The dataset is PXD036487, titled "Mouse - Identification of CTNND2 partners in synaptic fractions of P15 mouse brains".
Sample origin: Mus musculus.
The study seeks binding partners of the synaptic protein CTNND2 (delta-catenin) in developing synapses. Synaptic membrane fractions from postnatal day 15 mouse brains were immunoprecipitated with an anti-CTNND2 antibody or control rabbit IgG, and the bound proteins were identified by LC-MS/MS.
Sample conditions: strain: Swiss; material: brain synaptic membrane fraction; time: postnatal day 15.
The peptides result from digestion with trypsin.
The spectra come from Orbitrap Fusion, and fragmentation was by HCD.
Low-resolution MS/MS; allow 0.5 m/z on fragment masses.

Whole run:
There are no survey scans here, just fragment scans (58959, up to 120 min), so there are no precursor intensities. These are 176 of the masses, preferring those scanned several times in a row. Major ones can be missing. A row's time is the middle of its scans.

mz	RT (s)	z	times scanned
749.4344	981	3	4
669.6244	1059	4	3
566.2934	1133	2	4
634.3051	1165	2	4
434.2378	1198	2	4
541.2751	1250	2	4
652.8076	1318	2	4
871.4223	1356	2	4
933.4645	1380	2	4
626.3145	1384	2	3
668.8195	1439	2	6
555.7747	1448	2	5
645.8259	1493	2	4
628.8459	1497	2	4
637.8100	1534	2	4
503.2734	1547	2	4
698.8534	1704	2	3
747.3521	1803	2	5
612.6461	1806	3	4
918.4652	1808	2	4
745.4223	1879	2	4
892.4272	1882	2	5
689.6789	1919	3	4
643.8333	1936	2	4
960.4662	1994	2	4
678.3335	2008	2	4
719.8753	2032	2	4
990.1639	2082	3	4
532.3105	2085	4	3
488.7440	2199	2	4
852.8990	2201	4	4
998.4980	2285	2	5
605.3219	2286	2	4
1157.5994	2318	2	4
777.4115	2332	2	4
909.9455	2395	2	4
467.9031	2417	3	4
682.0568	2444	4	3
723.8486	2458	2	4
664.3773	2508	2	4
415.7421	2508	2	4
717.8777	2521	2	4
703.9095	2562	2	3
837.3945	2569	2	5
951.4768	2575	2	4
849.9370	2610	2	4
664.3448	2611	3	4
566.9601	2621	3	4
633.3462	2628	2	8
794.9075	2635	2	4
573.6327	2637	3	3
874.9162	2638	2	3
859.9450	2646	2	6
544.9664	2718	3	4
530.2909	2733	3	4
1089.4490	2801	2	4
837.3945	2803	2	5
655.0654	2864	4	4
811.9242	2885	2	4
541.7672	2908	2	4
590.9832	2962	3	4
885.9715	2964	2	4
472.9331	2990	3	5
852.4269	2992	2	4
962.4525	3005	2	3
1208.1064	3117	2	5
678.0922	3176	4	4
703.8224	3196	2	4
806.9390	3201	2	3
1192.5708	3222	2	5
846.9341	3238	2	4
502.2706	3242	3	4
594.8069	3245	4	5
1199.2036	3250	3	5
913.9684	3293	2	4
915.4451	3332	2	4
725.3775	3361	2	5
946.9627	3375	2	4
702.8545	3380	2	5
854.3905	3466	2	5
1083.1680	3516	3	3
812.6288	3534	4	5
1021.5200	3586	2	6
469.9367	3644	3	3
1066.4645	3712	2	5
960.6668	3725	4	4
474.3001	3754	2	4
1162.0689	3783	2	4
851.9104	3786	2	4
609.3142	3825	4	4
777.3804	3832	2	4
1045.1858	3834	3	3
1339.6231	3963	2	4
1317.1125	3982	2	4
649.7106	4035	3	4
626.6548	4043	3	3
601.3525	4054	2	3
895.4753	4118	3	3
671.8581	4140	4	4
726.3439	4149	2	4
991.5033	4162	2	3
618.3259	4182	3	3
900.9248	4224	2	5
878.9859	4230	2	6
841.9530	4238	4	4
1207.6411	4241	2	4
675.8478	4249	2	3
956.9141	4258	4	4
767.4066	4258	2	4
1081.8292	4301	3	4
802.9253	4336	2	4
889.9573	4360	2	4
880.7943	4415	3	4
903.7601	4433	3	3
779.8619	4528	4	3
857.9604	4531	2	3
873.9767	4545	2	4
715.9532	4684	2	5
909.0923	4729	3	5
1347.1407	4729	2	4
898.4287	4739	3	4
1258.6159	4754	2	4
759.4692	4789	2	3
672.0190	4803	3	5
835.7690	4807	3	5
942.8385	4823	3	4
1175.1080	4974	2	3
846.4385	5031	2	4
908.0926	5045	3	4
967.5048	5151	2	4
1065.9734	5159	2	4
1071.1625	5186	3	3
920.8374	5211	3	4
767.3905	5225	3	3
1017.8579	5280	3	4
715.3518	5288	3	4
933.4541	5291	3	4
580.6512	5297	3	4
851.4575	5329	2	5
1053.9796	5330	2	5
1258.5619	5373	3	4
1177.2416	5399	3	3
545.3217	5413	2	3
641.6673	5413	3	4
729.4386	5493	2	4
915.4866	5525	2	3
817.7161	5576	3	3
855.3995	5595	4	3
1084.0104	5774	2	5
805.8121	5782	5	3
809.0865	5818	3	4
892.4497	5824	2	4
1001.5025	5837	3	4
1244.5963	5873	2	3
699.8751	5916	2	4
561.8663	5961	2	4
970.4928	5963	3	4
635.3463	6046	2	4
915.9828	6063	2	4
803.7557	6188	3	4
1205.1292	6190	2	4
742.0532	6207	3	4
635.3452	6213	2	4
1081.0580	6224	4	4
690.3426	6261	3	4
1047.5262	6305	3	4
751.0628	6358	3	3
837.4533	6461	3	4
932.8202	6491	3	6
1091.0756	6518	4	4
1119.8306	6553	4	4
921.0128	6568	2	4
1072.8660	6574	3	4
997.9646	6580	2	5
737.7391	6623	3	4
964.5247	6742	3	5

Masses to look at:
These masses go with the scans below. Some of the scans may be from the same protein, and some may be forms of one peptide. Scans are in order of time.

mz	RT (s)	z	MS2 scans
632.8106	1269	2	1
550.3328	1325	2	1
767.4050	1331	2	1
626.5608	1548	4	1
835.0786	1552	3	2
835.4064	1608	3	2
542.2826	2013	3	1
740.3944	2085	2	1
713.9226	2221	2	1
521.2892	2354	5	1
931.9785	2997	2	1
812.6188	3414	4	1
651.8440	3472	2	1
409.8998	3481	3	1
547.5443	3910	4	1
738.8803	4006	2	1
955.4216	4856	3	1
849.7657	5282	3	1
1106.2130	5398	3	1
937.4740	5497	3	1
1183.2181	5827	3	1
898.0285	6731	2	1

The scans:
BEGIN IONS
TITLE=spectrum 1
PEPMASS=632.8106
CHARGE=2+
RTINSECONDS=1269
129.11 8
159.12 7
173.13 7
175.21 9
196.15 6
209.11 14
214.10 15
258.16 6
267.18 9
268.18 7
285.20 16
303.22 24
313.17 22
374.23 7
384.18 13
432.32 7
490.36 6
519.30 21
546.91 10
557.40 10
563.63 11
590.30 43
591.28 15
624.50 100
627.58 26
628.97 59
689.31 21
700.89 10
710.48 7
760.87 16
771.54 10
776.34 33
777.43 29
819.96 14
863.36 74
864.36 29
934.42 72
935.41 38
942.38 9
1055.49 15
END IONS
Peptide matches:
  GSSVASSVASEQR 99%
From: MKIAA0297 protein (Tecpr2, Q6ZQE1)
Ions assigned: 175.21 [y1] | 214.10 [b3-H2O] | 285.20 [y2-H2O] | 303.22 [y2] | 313.17 [b4-H2O] | 374.23 [a5] | 384.18 [b5-H2O] | 519.30 [y4] | 590.30 [y5] | 591.28 [y5 isotope] | 689.31 [y6] | 776.34 [y7] | 863.36 [y8] | 864.36 [y8 isotope] | 934.42 [y9] | 935.41 [y9 isotope]

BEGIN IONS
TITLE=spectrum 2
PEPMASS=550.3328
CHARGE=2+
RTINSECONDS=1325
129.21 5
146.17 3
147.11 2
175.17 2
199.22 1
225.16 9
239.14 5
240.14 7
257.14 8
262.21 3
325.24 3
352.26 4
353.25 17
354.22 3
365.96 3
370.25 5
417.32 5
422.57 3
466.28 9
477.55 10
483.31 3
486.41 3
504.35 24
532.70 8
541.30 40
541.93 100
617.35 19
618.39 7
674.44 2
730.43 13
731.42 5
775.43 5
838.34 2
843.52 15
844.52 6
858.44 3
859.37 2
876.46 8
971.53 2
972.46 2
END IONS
Peptide matches:
  QQLLISGGRK 99%
From: DmX-like protein 2 (Dmxl2, Q8BPN8)
Ions assigned: 129.21 [y1-H2O] | 147.11 [y1] | 239.14 [b2-H2O] | 240.14 [b2-NH3] | 257.14 [b2] | 352.26 [b3-H2O] | 353.25 [b3-NH3] | 354.22 [b3-NH3 isotope] | 365.96 [y7^2] | 370.25 [b3] | 417.32 [y4] | 466.28 [b4-NH3] | 477.55 [y9-H2O^2 or b9^2] | 483.31 [b4] | 504.35 [y5] | 541.30 [precursor-H2O^2] | 617.35 [y6] | 618.39 [y6 isotope] | 730.43 [y7] | 731.42 [y7 isotope] | 843.52 [y8] | 844.52 [y8 isotope]

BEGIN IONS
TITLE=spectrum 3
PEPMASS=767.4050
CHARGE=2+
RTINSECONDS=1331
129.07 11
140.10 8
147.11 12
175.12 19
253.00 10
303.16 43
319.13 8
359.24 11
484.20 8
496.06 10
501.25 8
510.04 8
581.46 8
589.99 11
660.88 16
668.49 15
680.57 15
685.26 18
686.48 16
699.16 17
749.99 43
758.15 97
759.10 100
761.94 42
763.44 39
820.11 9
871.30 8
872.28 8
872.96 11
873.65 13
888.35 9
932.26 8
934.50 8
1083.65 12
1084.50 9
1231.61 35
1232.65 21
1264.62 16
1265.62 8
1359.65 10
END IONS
Relative to scan 1, this peptide measures about 269.19 Da heavier. The peaks in common include scan 1's y1, y2 and y9.
Peptide matches:
  LRGSSVASSVASEQR 99%
From: MKIAA0297 protein (Tecpr2, Q6ZQE1)
Ions assigned: 175.12 [y1] | 253.00 [b2-NH3] | 303.16 [y2] | 484.20 [b5-NH3] | 501.25 [b5] | 680.57 [b14^2] | 758.15 [precursor-H2O^2] | 934.50 [y9] | 1231.61 [b13] | 1232.65 [b13 isotope] | 1264.62 [y13] | 1265.62 [y13 isotope] | 1359.65 [b14]

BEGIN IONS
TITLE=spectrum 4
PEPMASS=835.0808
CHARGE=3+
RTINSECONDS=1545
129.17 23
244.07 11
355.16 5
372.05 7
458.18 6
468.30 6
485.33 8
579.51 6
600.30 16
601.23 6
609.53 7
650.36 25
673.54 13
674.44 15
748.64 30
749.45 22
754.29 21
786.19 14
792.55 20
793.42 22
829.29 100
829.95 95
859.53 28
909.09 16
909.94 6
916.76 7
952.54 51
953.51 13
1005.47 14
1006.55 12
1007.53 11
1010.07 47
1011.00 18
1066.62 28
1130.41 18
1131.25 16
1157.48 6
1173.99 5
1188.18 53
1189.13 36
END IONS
Peptide matches:
  KDQLDSVSGRMENGPSESKPVSR 99%
From: DmX-like protein 2 (Dmxl2, Q8BPN8)
Ions assigned: 244.07 [b2] | 355.16 [b3-NH3] | 372.05 [b3] | 458.18 [y4] | 468.30 [b4-NH3] | 485.33 [b4] | 579.51 [y11^2] | 600.30 [b5] | 601.23 [b5 isotope] | 609.53 [b11^2] | 673.54 [y6] | 754.29 [y21^3] | 786.19 [b7] | 792.55 [y22^3] | 829.29 [precursor-H2O^3] | 859.53 [y16^2] | 909.09 [y17^2] | 952.54 [y18^2] | 1010.07 [y19^2] | 1066.62 [y20^2] | 1130.41 [y21^2] | 1157.48 [y11] | 1188.18 [y22^2]

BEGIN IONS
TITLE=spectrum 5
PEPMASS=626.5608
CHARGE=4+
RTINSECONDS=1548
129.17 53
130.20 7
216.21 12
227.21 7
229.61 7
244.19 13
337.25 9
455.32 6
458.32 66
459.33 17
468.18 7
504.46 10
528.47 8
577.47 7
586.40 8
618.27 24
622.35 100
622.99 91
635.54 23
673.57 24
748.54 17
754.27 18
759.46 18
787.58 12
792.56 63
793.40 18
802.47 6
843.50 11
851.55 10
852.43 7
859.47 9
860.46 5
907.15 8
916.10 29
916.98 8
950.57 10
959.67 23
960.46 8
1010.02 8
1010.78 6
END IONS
Same neutral mass as scan 4, in a different charge state and at about the same time. Shared peaks include that scan's b2, y4, y6, y16^2, y19^2, y21^3 and y22^3.
Peptide matches:
  KDQLDSVSGRMENGPSESKPVSR 99%
From: DmX-like protein 2 (Dmxl2, Q8BPN8)
Ions assigned: 216.21 [a2] | 227.21 [b2-NH3] | 229.61 [y4^2] | 244.19 [b2] | 337.25 [y6^2] | 458.32 [y4] | 459.33 [y4 isotope] | 468.18 [b4-NH3] | 586.40 [y5] | 622.35 [precursor-H2O^4] | 635.54 [y18^3 or y12-NH3^2] | 673.57 [y6] | 754.27 [y21^3] | 759.46 [b14^2] | 787.58 [y14^2] | 792.56 [y22^3] | 802.47 [y7] | 851.55 [b16^2] | 859.47 [y16^2] | 907.15 [b17-H2O^2] | 916.10 [b17^2] | 950.57 [b18-H2O^2] | 959.67 [b18^2] | 1010.02 [y19^2]

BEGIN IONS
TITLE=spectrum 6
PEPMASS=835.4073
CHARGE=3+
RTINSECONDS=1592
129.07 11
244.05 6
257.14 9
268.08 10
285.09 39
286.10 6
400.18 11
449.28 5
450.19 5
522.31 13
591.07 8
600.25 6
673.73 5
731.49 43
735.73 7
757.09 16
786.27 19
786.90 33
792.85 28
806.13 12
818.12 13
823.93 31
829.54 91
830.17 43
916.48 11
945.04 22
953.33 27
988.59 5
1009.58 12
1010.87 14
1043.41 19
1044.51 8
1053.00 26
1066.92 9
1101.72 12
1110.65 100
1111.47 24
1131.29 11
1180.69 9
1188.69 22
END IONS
Relative to scan 4, the neutral mass is about 0.98 Da heavier. The peaks in common include scan 4's b5, b7, y20^2 and y22^3.
Peptide matches:
  KDQLDSVSGRMEN(deam)GPSESKPVSR 85%
From: DmX-like protein 2 (Dmxl2, Q8BPN8)
Ions assigned: 522.31 [y10^2] | 600.25 [b5] | 673.73 [b12^2] | 731.49 [b13^2] | 786.27 [b7] | 786.90 [y22-H2O^3] | 792.85 [y22^3] | 829.54 [precursor-H2O^3] | 916.48 [b17^2] | 953.33 [y18^2] | 1010.87 [y19^2] | 1043.41 [y10] | 1044.51 [y10 isotope] | 1066.92 [y20^2] | 1131.29 [y21^2] | 1188.69 [y22^2]

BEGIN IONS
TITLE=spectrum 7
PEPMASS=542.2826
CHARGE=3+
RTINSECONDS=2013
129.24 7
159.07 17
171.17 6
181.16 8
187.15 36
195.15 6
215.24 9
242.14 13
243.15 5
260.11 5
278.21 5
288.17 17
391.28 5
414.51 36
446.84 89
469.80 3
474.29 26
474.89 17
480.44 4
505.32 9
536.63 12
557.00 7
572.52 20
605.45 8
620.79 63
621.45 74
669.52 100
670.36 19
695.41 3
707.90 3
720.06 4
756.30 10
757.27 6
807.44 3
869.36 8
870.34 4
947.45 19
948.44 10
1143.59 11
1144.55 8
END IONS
Peptide matches:
  DATPPPVPAERPSYK 90%
From: DmX-like protein 2 (Dmxl2, Q8BPN8)
Ions assigned: 129.24 [y1-H2O] | 159.07 [a2] | 187.15 [b2] | 260.11 [a3] | 288.17 [b3] | 414.51 [y11^3] | 446.84 [y12^3] | 474.29 [y8^2] | 480.44 [y13^3] | 536.63 [precursor-H2O^3] | 572.52 [y10^2] | 620.79 [y11^2] | 669.52 [y12^2] | 720.06 [y13^2] | 947.45 [y8] | 948.44 [y8 isotope] | 1143.59 [y10] | 1144.55 [y10 isotope]

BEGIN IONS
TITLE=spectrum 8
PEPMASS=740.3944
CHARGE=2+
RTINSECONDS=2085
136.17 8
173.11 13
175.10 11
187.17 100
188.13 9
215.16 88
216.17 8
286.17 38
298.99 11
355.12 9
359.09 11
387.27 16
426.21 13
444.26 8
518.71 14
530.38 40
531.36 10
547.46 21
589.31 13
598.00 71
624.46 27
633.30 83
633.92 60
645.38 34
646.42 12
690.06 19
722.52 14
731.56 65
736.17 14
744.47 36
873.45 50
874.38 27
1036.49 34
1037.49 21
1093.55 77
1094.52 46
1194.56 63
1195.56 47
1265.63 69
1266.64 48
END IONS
Peptide matches:
  TLATGYEVDGGKLR 99%
From: DmX-like protein 2 (Dmxl2, Q8BPN8)
Ions assigned: 136.17 [Imm-Y] | 175.10 [y1] | 187.17 [a2] | 215.16 [b2] | 286.17 [b3] | 359.09 [a4] | 387.27 [b4] | 426.21 [b5-H2O] | 444.26 [b5] | 518.71 [y9^2] | 530.38 [y5] | 531.36 [y5 isotope] | 547.46 [y10^2] | 589.31 [b6-H2O] | 598.00 [y11^2] | 624.46 [y12-H2O^2] | 633.30 [y12^2] | 645.38 [y6] | 646.42 [y6 isotope] | 690.06 [y13^2] | 731.56 [precursor-H2O^2] | 744.47 [y7] | 873.45 [y8] | 874.38 [y8 isotope] | 1036.49 [y9] | 1037.49 [y9 isotope] | 1093.55 [y10] | 1094.52 [y10 isotope] | 1194.56 [y11] | 1195.56 [y11 isotope] | 1265.63 [y12] | 1266.64 [y12 isotope]

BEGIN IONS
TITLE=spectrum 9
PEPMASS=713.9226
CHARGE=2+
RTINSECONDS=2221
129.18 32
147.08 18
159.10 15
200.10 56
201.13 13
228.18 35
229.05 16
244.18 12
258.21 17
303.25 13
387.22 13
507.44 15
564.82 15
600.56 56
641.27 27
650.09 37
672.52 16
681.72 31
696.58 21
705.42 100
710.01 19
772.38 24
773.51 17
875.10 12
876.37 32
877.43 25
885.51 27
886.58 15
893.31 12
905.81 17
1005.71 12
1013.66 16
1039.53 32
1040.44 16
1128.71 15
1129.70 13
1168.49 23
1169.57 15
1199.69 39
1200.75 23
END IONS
Peptide matches:
  NIADKINLIERK 99%
From: DmX-like protein 2 (Dmxl2, Q8BPN8)
Ions assigned: 129.18 [y1-H2O] | 147.08 [y1] | 200.10 [a2] | 228.18 [b2] | 303.25 [y2] | 387.22 [y6^2] | 507.44 [y8^2] | 564.82 [y9^2] | 600.56 [y10^2] | 772.38 [y6] | 885.51 [y7] | 886.58 [y7 isotope] | 1013.66 [y8] | 1128.71 [y9] | 1129.70 [y9 isotope] | 1199.69 [y10] | 1200.75 [y10 isotope]

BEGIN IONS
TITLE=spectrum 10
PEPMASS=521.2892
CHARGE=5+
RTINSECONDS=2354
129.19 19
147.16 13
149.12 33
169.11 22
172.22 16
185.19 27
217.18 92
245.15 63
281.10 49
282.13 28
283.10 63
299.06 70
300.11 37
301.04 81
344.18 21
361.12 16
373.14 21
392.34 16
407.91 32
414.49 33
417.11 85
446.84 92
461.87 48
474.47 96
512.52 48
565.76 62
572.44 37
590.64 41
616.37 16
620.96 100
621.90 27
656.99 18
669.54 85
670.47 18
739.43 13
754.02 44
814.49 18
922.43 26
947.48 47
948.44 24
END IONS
Against scan 7, this peptide measures about 977.58 Da heavier. The peaks in common include scan 7's y8, y10^2, y11^2, y12^2 and y12^3.
Peptide matches:
  MLVPGRPVKDATPPPVPAERPSYK 90%
From: DmX-like protein 2 (Dmxl2, Q8BPN8)
Ions assigned: 129.19 [y1-H2O] | 147.16 [y1] | 217.18 [a2] | 245.15 [b2] | 344.18 [b3] | 446.84 [y12^3] | 474.47 [y8^2 or y13-H2O^3] | 572.44 [y10^2] | 620.96 [y11^2] | 669.54 [y12^2] | 754.02 [y21^3] | 947.48 [y8] | 948.44 [y8 isotope]

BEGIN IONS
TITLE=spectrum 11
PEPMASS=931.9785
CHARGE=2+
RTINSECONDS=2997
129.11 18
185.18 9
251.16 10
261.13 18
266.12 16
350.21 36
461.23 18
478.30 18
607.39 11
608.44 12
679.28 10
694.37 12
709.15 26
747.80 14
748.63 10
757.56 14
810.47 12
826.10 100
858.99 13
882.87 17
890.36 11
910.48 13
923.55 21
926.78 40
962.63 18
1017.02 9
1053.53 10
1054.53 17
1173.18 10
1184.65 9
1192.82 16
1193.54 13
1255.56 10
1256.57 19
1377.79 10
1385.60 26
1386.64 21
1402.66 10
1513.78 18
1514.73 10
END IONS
Peptide matches:
  VIHKESDMIMAFSINK 99%
From: DmX-like protein 2 (Dmxl2, Q8BPN8)
Ions assigned: 129.11 [y1-H2O] | 185.18 [a2] | 261.13 [y2] | 350.21 [b3] | 461.23 [y4 or b4-NH3] | 478.30 [b4] | 607.39 [b5] | 608.44 [y5] | 679.28 [y6] | 694.37 [b6] | 757.56 [y13^2] | 810.47 [y7] | 826.10 [y14^2] | 858.99 [b15^2] | 1053.53 [b9] | 1054.53 [y9] | 1184.65 [b10] | 1255.56 [b11] | 1256.57 [y11] | 1385.60 [y12] | 1386.64 [y12 isotope] | 1402.66 [b12] | 1513.78 [y13] | 1514.73 [y13 isotope]

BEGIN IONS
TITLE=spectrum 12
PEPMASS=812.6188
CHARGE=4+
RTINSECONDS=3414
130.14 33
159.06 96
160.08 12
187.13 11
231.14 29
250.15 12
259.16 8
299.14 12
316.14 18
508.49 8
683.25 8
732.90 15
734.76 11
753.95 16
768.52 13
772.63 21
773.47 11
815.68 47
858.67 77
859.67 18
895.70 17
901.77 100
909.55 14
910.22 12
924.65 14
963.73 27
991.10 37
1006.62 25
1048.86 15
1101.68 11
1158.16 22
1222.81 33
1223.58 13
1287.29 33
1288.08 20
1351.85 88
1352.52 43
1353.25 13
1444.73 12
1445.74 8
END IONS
Peptide matches:
  TFSHSHNPQNSQVASSHPEELEEEWEVI 90%
From: MKIAA0297 protein (Tecpr2, Q6ZQE1)
Ions assigned: 159.06 [Imm-W] | 231.14 [y2] | 683.25 [b12^2] | 732.90 [b13^2] | 734.76 [b20^3] | 768.52 [b14^2] | 772.63 [b21^3] | 815.68 [b22^3] | 858.67 [b23^3] | 901.77 [b24^3] | 963.73 [b18-H2O^2 or b25^3] | 1101.68 [b20^2] | 1158.16 [b21^2] | 1222.81 [b22^2] | 1287.29 [b23^2] | 1351.85 [b24^2] | 1444.73 [b25^2]

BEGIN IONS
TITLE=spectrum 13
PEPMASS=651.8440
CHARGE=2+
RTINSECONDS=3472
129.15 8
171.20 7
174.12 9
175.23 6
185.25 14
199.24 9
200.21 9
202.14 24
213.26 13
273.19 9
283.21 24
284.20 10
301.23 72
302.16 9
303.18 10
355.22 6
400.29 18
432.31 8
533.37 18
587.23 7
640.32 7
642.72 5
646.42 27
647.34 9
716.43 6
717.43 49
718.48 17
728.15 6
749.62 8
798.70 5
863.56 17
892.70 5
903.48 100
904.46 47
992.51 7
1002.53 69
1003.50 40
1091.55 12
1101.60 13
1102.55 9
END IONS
Peptide matches:
  NSVVWALTEQR 99%
From: MKIAA0297 protein (Tecpr2, Q6ZQE1)
Ions assigned: 174.12 [a2] | 185.25 [b2-NH3] | 202.14 [b2] | 273.19 [a3] | 283.21 [b3-H2O] | 301.23 [b3] | 303.18 [y2] | 400.29 [b4] | 432.31 [y3] | 533.37 [y4] | 640.32 [b6-NH3] | 646.42 [y5] | 647.34 [y5 isotope] | 717.43 [y6] | 718.48 [y6 isotope] | 903.48 [y7] | 904.46 [y7 isotope] | 1002.53 [y8] | 1003.50 [y8 isotope] | 1101.60 [y9] | 1102.55 [y9 isotope]

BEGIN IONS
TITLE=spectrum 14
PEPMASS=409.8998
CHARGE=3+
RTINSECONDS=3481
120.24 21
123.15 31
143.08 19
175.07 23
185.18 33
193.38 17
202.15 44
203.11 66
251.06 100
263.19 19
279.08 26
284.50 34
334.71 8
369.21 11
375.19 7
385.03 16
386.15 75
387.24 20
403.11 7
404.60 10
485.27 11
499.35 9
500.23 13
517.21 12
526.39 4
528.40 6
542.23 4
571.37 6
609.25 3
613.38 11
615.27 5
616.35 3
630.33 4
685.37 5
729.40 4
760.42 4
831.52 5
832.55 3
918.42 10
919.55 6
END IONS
Peptide matches:
  VLPSAFNIPNR 99%
From: DmX-like protein 2 (Dmxl2, Q8BPN8)
Ions assigned: 175.07 [y1] | 185.18 [a2] | 369.21 [a4 or y3-NH3] | 386.15 [y3] | 387.24 [y3 isotope] | 499.35 [y4] | 613.38 [y5] | 615.27 [b6] | 729.40 [b7] | 760.42 [y6] | 831.52 [y7] | 832.55 [y7 isotope] | 918.42 [y8] | 919.55 [y8 isotope]

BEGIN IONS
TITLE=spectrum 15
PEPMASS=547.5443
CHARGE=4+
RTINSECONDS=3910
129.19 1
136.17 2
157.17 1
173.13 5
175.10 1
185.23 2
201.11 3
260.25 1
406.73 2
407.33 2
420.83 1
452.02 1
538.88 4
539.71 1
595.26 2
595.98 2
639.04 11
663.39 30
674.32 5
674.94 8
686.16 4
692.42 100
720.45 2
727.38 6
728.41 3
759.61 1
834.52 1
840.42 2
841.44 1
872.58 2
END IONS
Peptide matches:
  ISSRPEGIASIVRDGLEMTR 99%
From: MKIAA0297 protein (Tecpr2, Q6ZQE1)
Ions assigned: 173.13 [a2] | 201.11 [b2] | 538.88 [y9^2] | 639.04 [y11^2] | 663.39 [y18^3] | 674.32 [y12^2] | 692.42 [y19^3] | 727.38 [b7] | 728.41 [b7 isotope]

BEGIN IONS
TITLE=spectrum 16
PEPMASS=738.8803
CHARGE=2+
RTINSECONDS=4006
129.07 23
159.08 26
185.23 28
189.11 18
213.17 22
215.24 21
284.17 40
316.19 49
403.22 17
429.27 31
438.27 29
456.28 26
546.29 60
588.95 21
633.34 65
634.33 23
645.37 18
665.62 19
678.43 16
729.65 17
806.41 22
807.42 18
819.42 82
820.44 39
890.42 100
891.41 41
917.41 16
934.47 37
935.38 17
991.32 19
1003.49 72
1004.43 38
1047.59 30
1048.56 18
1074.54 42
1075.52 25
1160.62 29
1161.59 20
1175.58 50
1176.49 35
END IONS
Peptide matches:
  TSITALAWSPNGMK 99%
From: MKIAA0297 protein (Tecpr2, Q6ZQE1)
Ions assigned: 129.07 [y1-H2O] | 159.08 [Imm-W] | 189.11 [b2] | 284.17 [b3-H2O] | 403.22 [b4] | 456.28 [b5-H2O] | 546.29 [y5] | 633.34 [y6] | 634.33 [y6 isotope] | 729.65 [precursor-H2O^2] | 819.42 [y7] | 820.44 [y7 isotope] | 890.42 [y8] | 891.41 [y8 isotope] | 1003.49 [y9] | 1004.43 [y9 isotope] | 1074.54 [y10] | 1075.52 [y10 isotope] | 1175.58 [y11] | 1176.49 [y11 isotope]

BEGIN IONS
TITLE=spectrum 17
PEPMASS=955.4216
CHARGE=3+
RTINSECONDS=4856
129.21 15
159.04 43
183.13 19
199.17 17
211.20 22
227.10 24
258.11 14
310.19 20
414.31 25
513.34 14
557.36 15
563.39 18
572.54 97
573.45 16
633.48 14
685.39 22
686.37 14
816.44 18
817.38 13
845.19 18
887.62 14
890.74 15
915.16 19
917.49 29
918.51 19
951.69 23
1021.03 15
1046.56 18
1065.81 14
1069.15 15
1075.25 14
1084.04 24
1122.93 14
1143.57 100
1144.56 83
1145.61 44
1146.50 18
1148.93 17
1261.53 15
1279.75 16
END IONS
Peptide matches:
  WVDSSPENSGSDWDSAPETMGDVGPLK at M+1 90%
From: Uncharacterized protein C6orf47 homolog (D17h6s53e, Q9Z1R4)
Ions assigned: 129.21 [y1-H2O] | 159.04 [Imm-W] | 258.11 [a2] | 414.31 [y4] | 513.34 [y5] | 572.54 [y11^2] | 685.39 [y7] | 816.44 [y8] | 917.49 [y9] | 918.51 [y9 isotope] | 1046.56 [y10] | 1143.57 [y11] | 1144.56 [y11 isotope] | 1261.53 [b12]

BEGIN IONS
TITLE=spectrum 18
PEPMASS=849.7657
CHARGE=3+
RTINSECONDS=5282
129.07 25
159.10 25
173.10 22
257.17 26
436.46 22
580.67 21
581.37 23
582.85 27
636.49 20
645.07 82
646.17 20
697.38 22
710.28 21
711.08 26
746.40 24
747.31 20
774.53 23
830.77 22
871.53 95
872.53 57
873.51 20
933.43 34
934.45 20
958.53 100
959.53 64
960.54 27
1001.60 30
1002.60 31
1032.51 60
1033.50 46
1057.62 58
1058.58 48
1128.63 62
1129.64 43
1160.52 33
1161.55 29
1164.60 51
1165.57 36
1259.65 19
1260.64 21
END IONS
Peptide matches:
  WQRFEDAVQQMAVSPSGALLWK 99%
From: MKIAA0297 protein (Tecpr2, Q6ZQE1)
Ions assigned: 129.07 [y1-H2O] | 159.10 [Imm-W] | 436.46 [y8^2] | 580.67 [b9^2] | 645.07 [b10^2] | 710.28 [b11^2] | 774.53 [y7] | 871.53 [y8] | 872.53 [y8 isotope] | 933.43 [b7] | 934.45 [b7 isotope] | 958.53 [y9] | 1032.51 [b8] | 1033.50 [b8 isotope] | 1057.62 [y10] | 1058.58 [y10 isotope] | 1128.63 [y11] | 1129.64 [y11 isotope] | 1160.52 [b9] | 1161.55 [b9 isotope] | 1259.65 [y12] | 1260.64 [a10]

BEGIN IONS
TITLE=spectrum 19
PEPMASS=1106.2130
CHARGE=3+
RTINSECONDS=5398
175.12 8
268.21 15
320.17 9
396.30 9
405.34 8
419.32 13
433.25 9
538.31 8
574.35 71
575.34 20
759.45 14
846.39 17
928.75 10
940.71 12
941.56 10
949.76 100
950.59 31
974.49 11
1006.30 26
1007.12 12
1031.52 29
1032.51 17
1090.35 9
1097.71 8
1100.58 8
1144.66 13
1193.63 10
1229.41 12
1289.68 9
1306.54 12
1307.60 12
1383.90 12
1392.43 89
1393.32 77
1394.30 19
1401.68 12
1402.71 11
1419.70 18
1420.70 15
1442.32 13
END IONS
Peptide matches:
  SSSLNSTDSGSGLLLPGLQAASELGQSGQPSSQR 90%
From: MKIAA0297 protein (Tecpr2, Q6ZQE1)
Ions assigned: 175.12 [y1 or b2] | 574.35 [y5] | 575.34 [y5 isotope] | 759.45 [y7] | 846.39 [y8] | 940.71 [y19-H2O^2] | 949.76 [y19^2] | 974.49 [y9] | 1006.30 [y20^2] | 1031.52 [y10] | 1032.51 [y10 isotope] | 1100.58 [precursor-H2O^3] | 1144.66 [y11] | 1193.63 [b13] | 1289.68 [b14-NH3] | 1306.54 [b14] | 1307.60 [b14 isotope] | 1401.68 [b15-H2O] | 1419.70 [b15]

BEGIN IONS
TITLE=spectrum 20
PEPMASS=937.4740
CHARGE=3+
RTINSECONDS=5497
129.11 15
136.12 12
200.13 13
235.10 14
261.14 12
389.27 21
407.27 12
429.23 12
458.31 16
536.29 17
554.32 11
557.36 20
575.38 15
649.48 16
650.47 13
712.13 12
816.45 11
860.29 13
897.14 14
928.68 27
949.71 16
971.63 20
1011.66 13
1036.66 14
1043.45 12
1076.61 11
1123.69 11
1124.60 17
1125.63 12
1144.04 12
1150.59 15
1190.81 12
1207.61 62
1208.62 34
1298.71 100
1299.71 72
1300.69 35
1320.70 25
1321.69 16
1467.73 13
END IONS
Peptide matches: unidentified

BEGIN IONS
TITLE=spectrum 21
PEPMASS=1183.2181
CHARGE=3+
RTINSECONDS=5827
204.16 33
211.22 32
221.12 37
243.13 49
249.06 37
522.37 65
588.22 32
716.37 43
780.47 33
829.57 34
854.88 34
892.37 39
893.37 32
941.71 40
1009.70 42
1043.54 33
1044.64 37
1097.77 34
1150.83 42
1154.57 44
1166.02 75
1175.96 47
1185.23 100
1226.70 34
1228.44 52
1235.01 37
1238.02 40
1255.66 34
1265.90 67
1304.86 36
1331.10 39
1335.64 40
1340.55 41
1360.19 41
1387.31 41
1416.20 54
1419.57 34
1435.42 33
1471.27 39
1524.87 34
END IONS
Peptide matches: unidentified

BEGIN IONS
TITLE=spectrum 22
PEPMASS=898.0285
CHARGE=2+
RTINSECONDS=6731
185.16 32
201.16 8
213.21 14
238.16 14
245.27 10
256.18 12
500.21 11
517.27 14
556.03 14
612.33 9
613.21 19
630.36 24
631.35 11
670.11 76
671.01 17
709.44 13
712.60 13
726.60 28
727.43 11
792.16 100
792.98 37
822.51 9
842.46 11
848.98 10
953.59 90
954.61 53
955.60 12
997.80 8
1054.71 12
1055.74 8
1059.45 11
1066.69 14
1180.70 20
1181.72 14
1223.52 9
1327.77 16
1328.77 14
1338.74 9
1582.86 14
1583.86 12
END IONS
Compared with scan 14, this peptide measures about 567.36 Da heavier. Shifted by that mass: scan 14's y3 to 953.59 (y8 here), y4 to 1066.69 (y9 here), y5 to 1180.70 (y10 here), y6 to 1327.77 (y11 here).
Peptide matches:
  VLPSAFNIPNRILDIL 90%
From: DmX-like protein 2 (Dmxl2, Q8BPN8)
Ions assigned: 185.16 [a2] | 213.21 [b2] | 245.27 [y2] | 792.16 [y14^2] | 842.46 [b8] | 848.98 [y15^2] | 953.59 [y8] | 954.61 [y8 isotope] | 1066.69 [y9] | 1180.70 [y10] | 1181.72 [y10 isotope] | 1327.77 [y11] | 1328.77 [y11 isotope] | 1582.86 [y14] | 1583.86 [y14 isotope]

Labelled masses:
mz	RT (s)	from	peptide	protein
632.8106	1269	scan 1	GSSVASSVASEQR	Tecpr2
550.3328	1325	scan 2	QQLLISGGRK	Dmxl2
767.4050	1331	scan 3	LRGSSVASSVASEQR	Tecpr2
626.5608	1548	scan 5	KDQLDSVSGRMENGPSESKPVSR	Dmxl2
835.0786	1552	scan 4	KDQLDSVSGRMENGPSESKPVSR	Dmxl2
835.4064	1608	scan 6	KDQLDSVSGRMEN(deam)GPSESKPVSR	Dmxl2
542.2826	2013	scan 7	DATPPPVPAERPSYK	Dmxl2
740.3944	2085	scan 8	TLATGYEVDGGKLR	Dmxl2
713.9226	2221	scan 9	NIADKINLIERK	Dmxl2
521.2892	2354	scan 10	MLVPGRPVKDATPPPVPAERPSYK	Dmxl2
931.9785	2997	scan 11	VIHKESDMIMAFSINK	Dmxl2
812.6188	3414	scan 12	TFSHSHNPQNSQVASSHPEELEEEWEVI	Tecpr2
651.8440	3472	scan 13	NSVVWALTEQR	Tecpr2
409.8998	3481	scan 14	VLPSAFNIPNR	Dmxl2
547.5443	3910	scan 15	ISSRPEGIASIVRDGLEMTR	Tecpr2
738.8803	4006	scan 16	TSITALAWSPNGMK	Tecpr2
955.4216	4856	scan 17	WVDSSPENSGSDWDSAPETMGDVGPLK at M+1	D17h6s53e
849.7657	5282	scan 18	WQRFEDAVQQMAVSPSGALLWK	Tecpr2
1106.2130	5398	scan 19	SSSLNSTDSGSGLLLPGLQAASELGQSGQPSSQR	Tecpr2
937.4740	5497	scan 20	unlabelled	-
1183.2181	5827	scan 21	unlabelled	-
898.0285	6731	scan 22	VLPSAFNIPNRILDIL	Dmxl2

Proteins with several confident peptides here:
- Scans 1, 3, 12, 13, 15, 16, 18 and 19: 8 peptides of MKIAA0297 protein (Tecpr2, Q6ZQE1). These scans cover residues 136-149, 359-378, 401-415, 418-451, 865-886, 965-975 and 1404-1431 of its 1431 residues.
- Scans 2, 4, 5, 6, 7, 8, 9, 10, 11, 14 and 22: 9 peptides of DmX-like protein 2 (Dmxl2, Q8BPN8). These scans cover residues 1871-1882, 1920-1942, 2052-2065, 2418-2441, 2651-2666, 2908-2917 and 3017-3032 of its 3032 residues.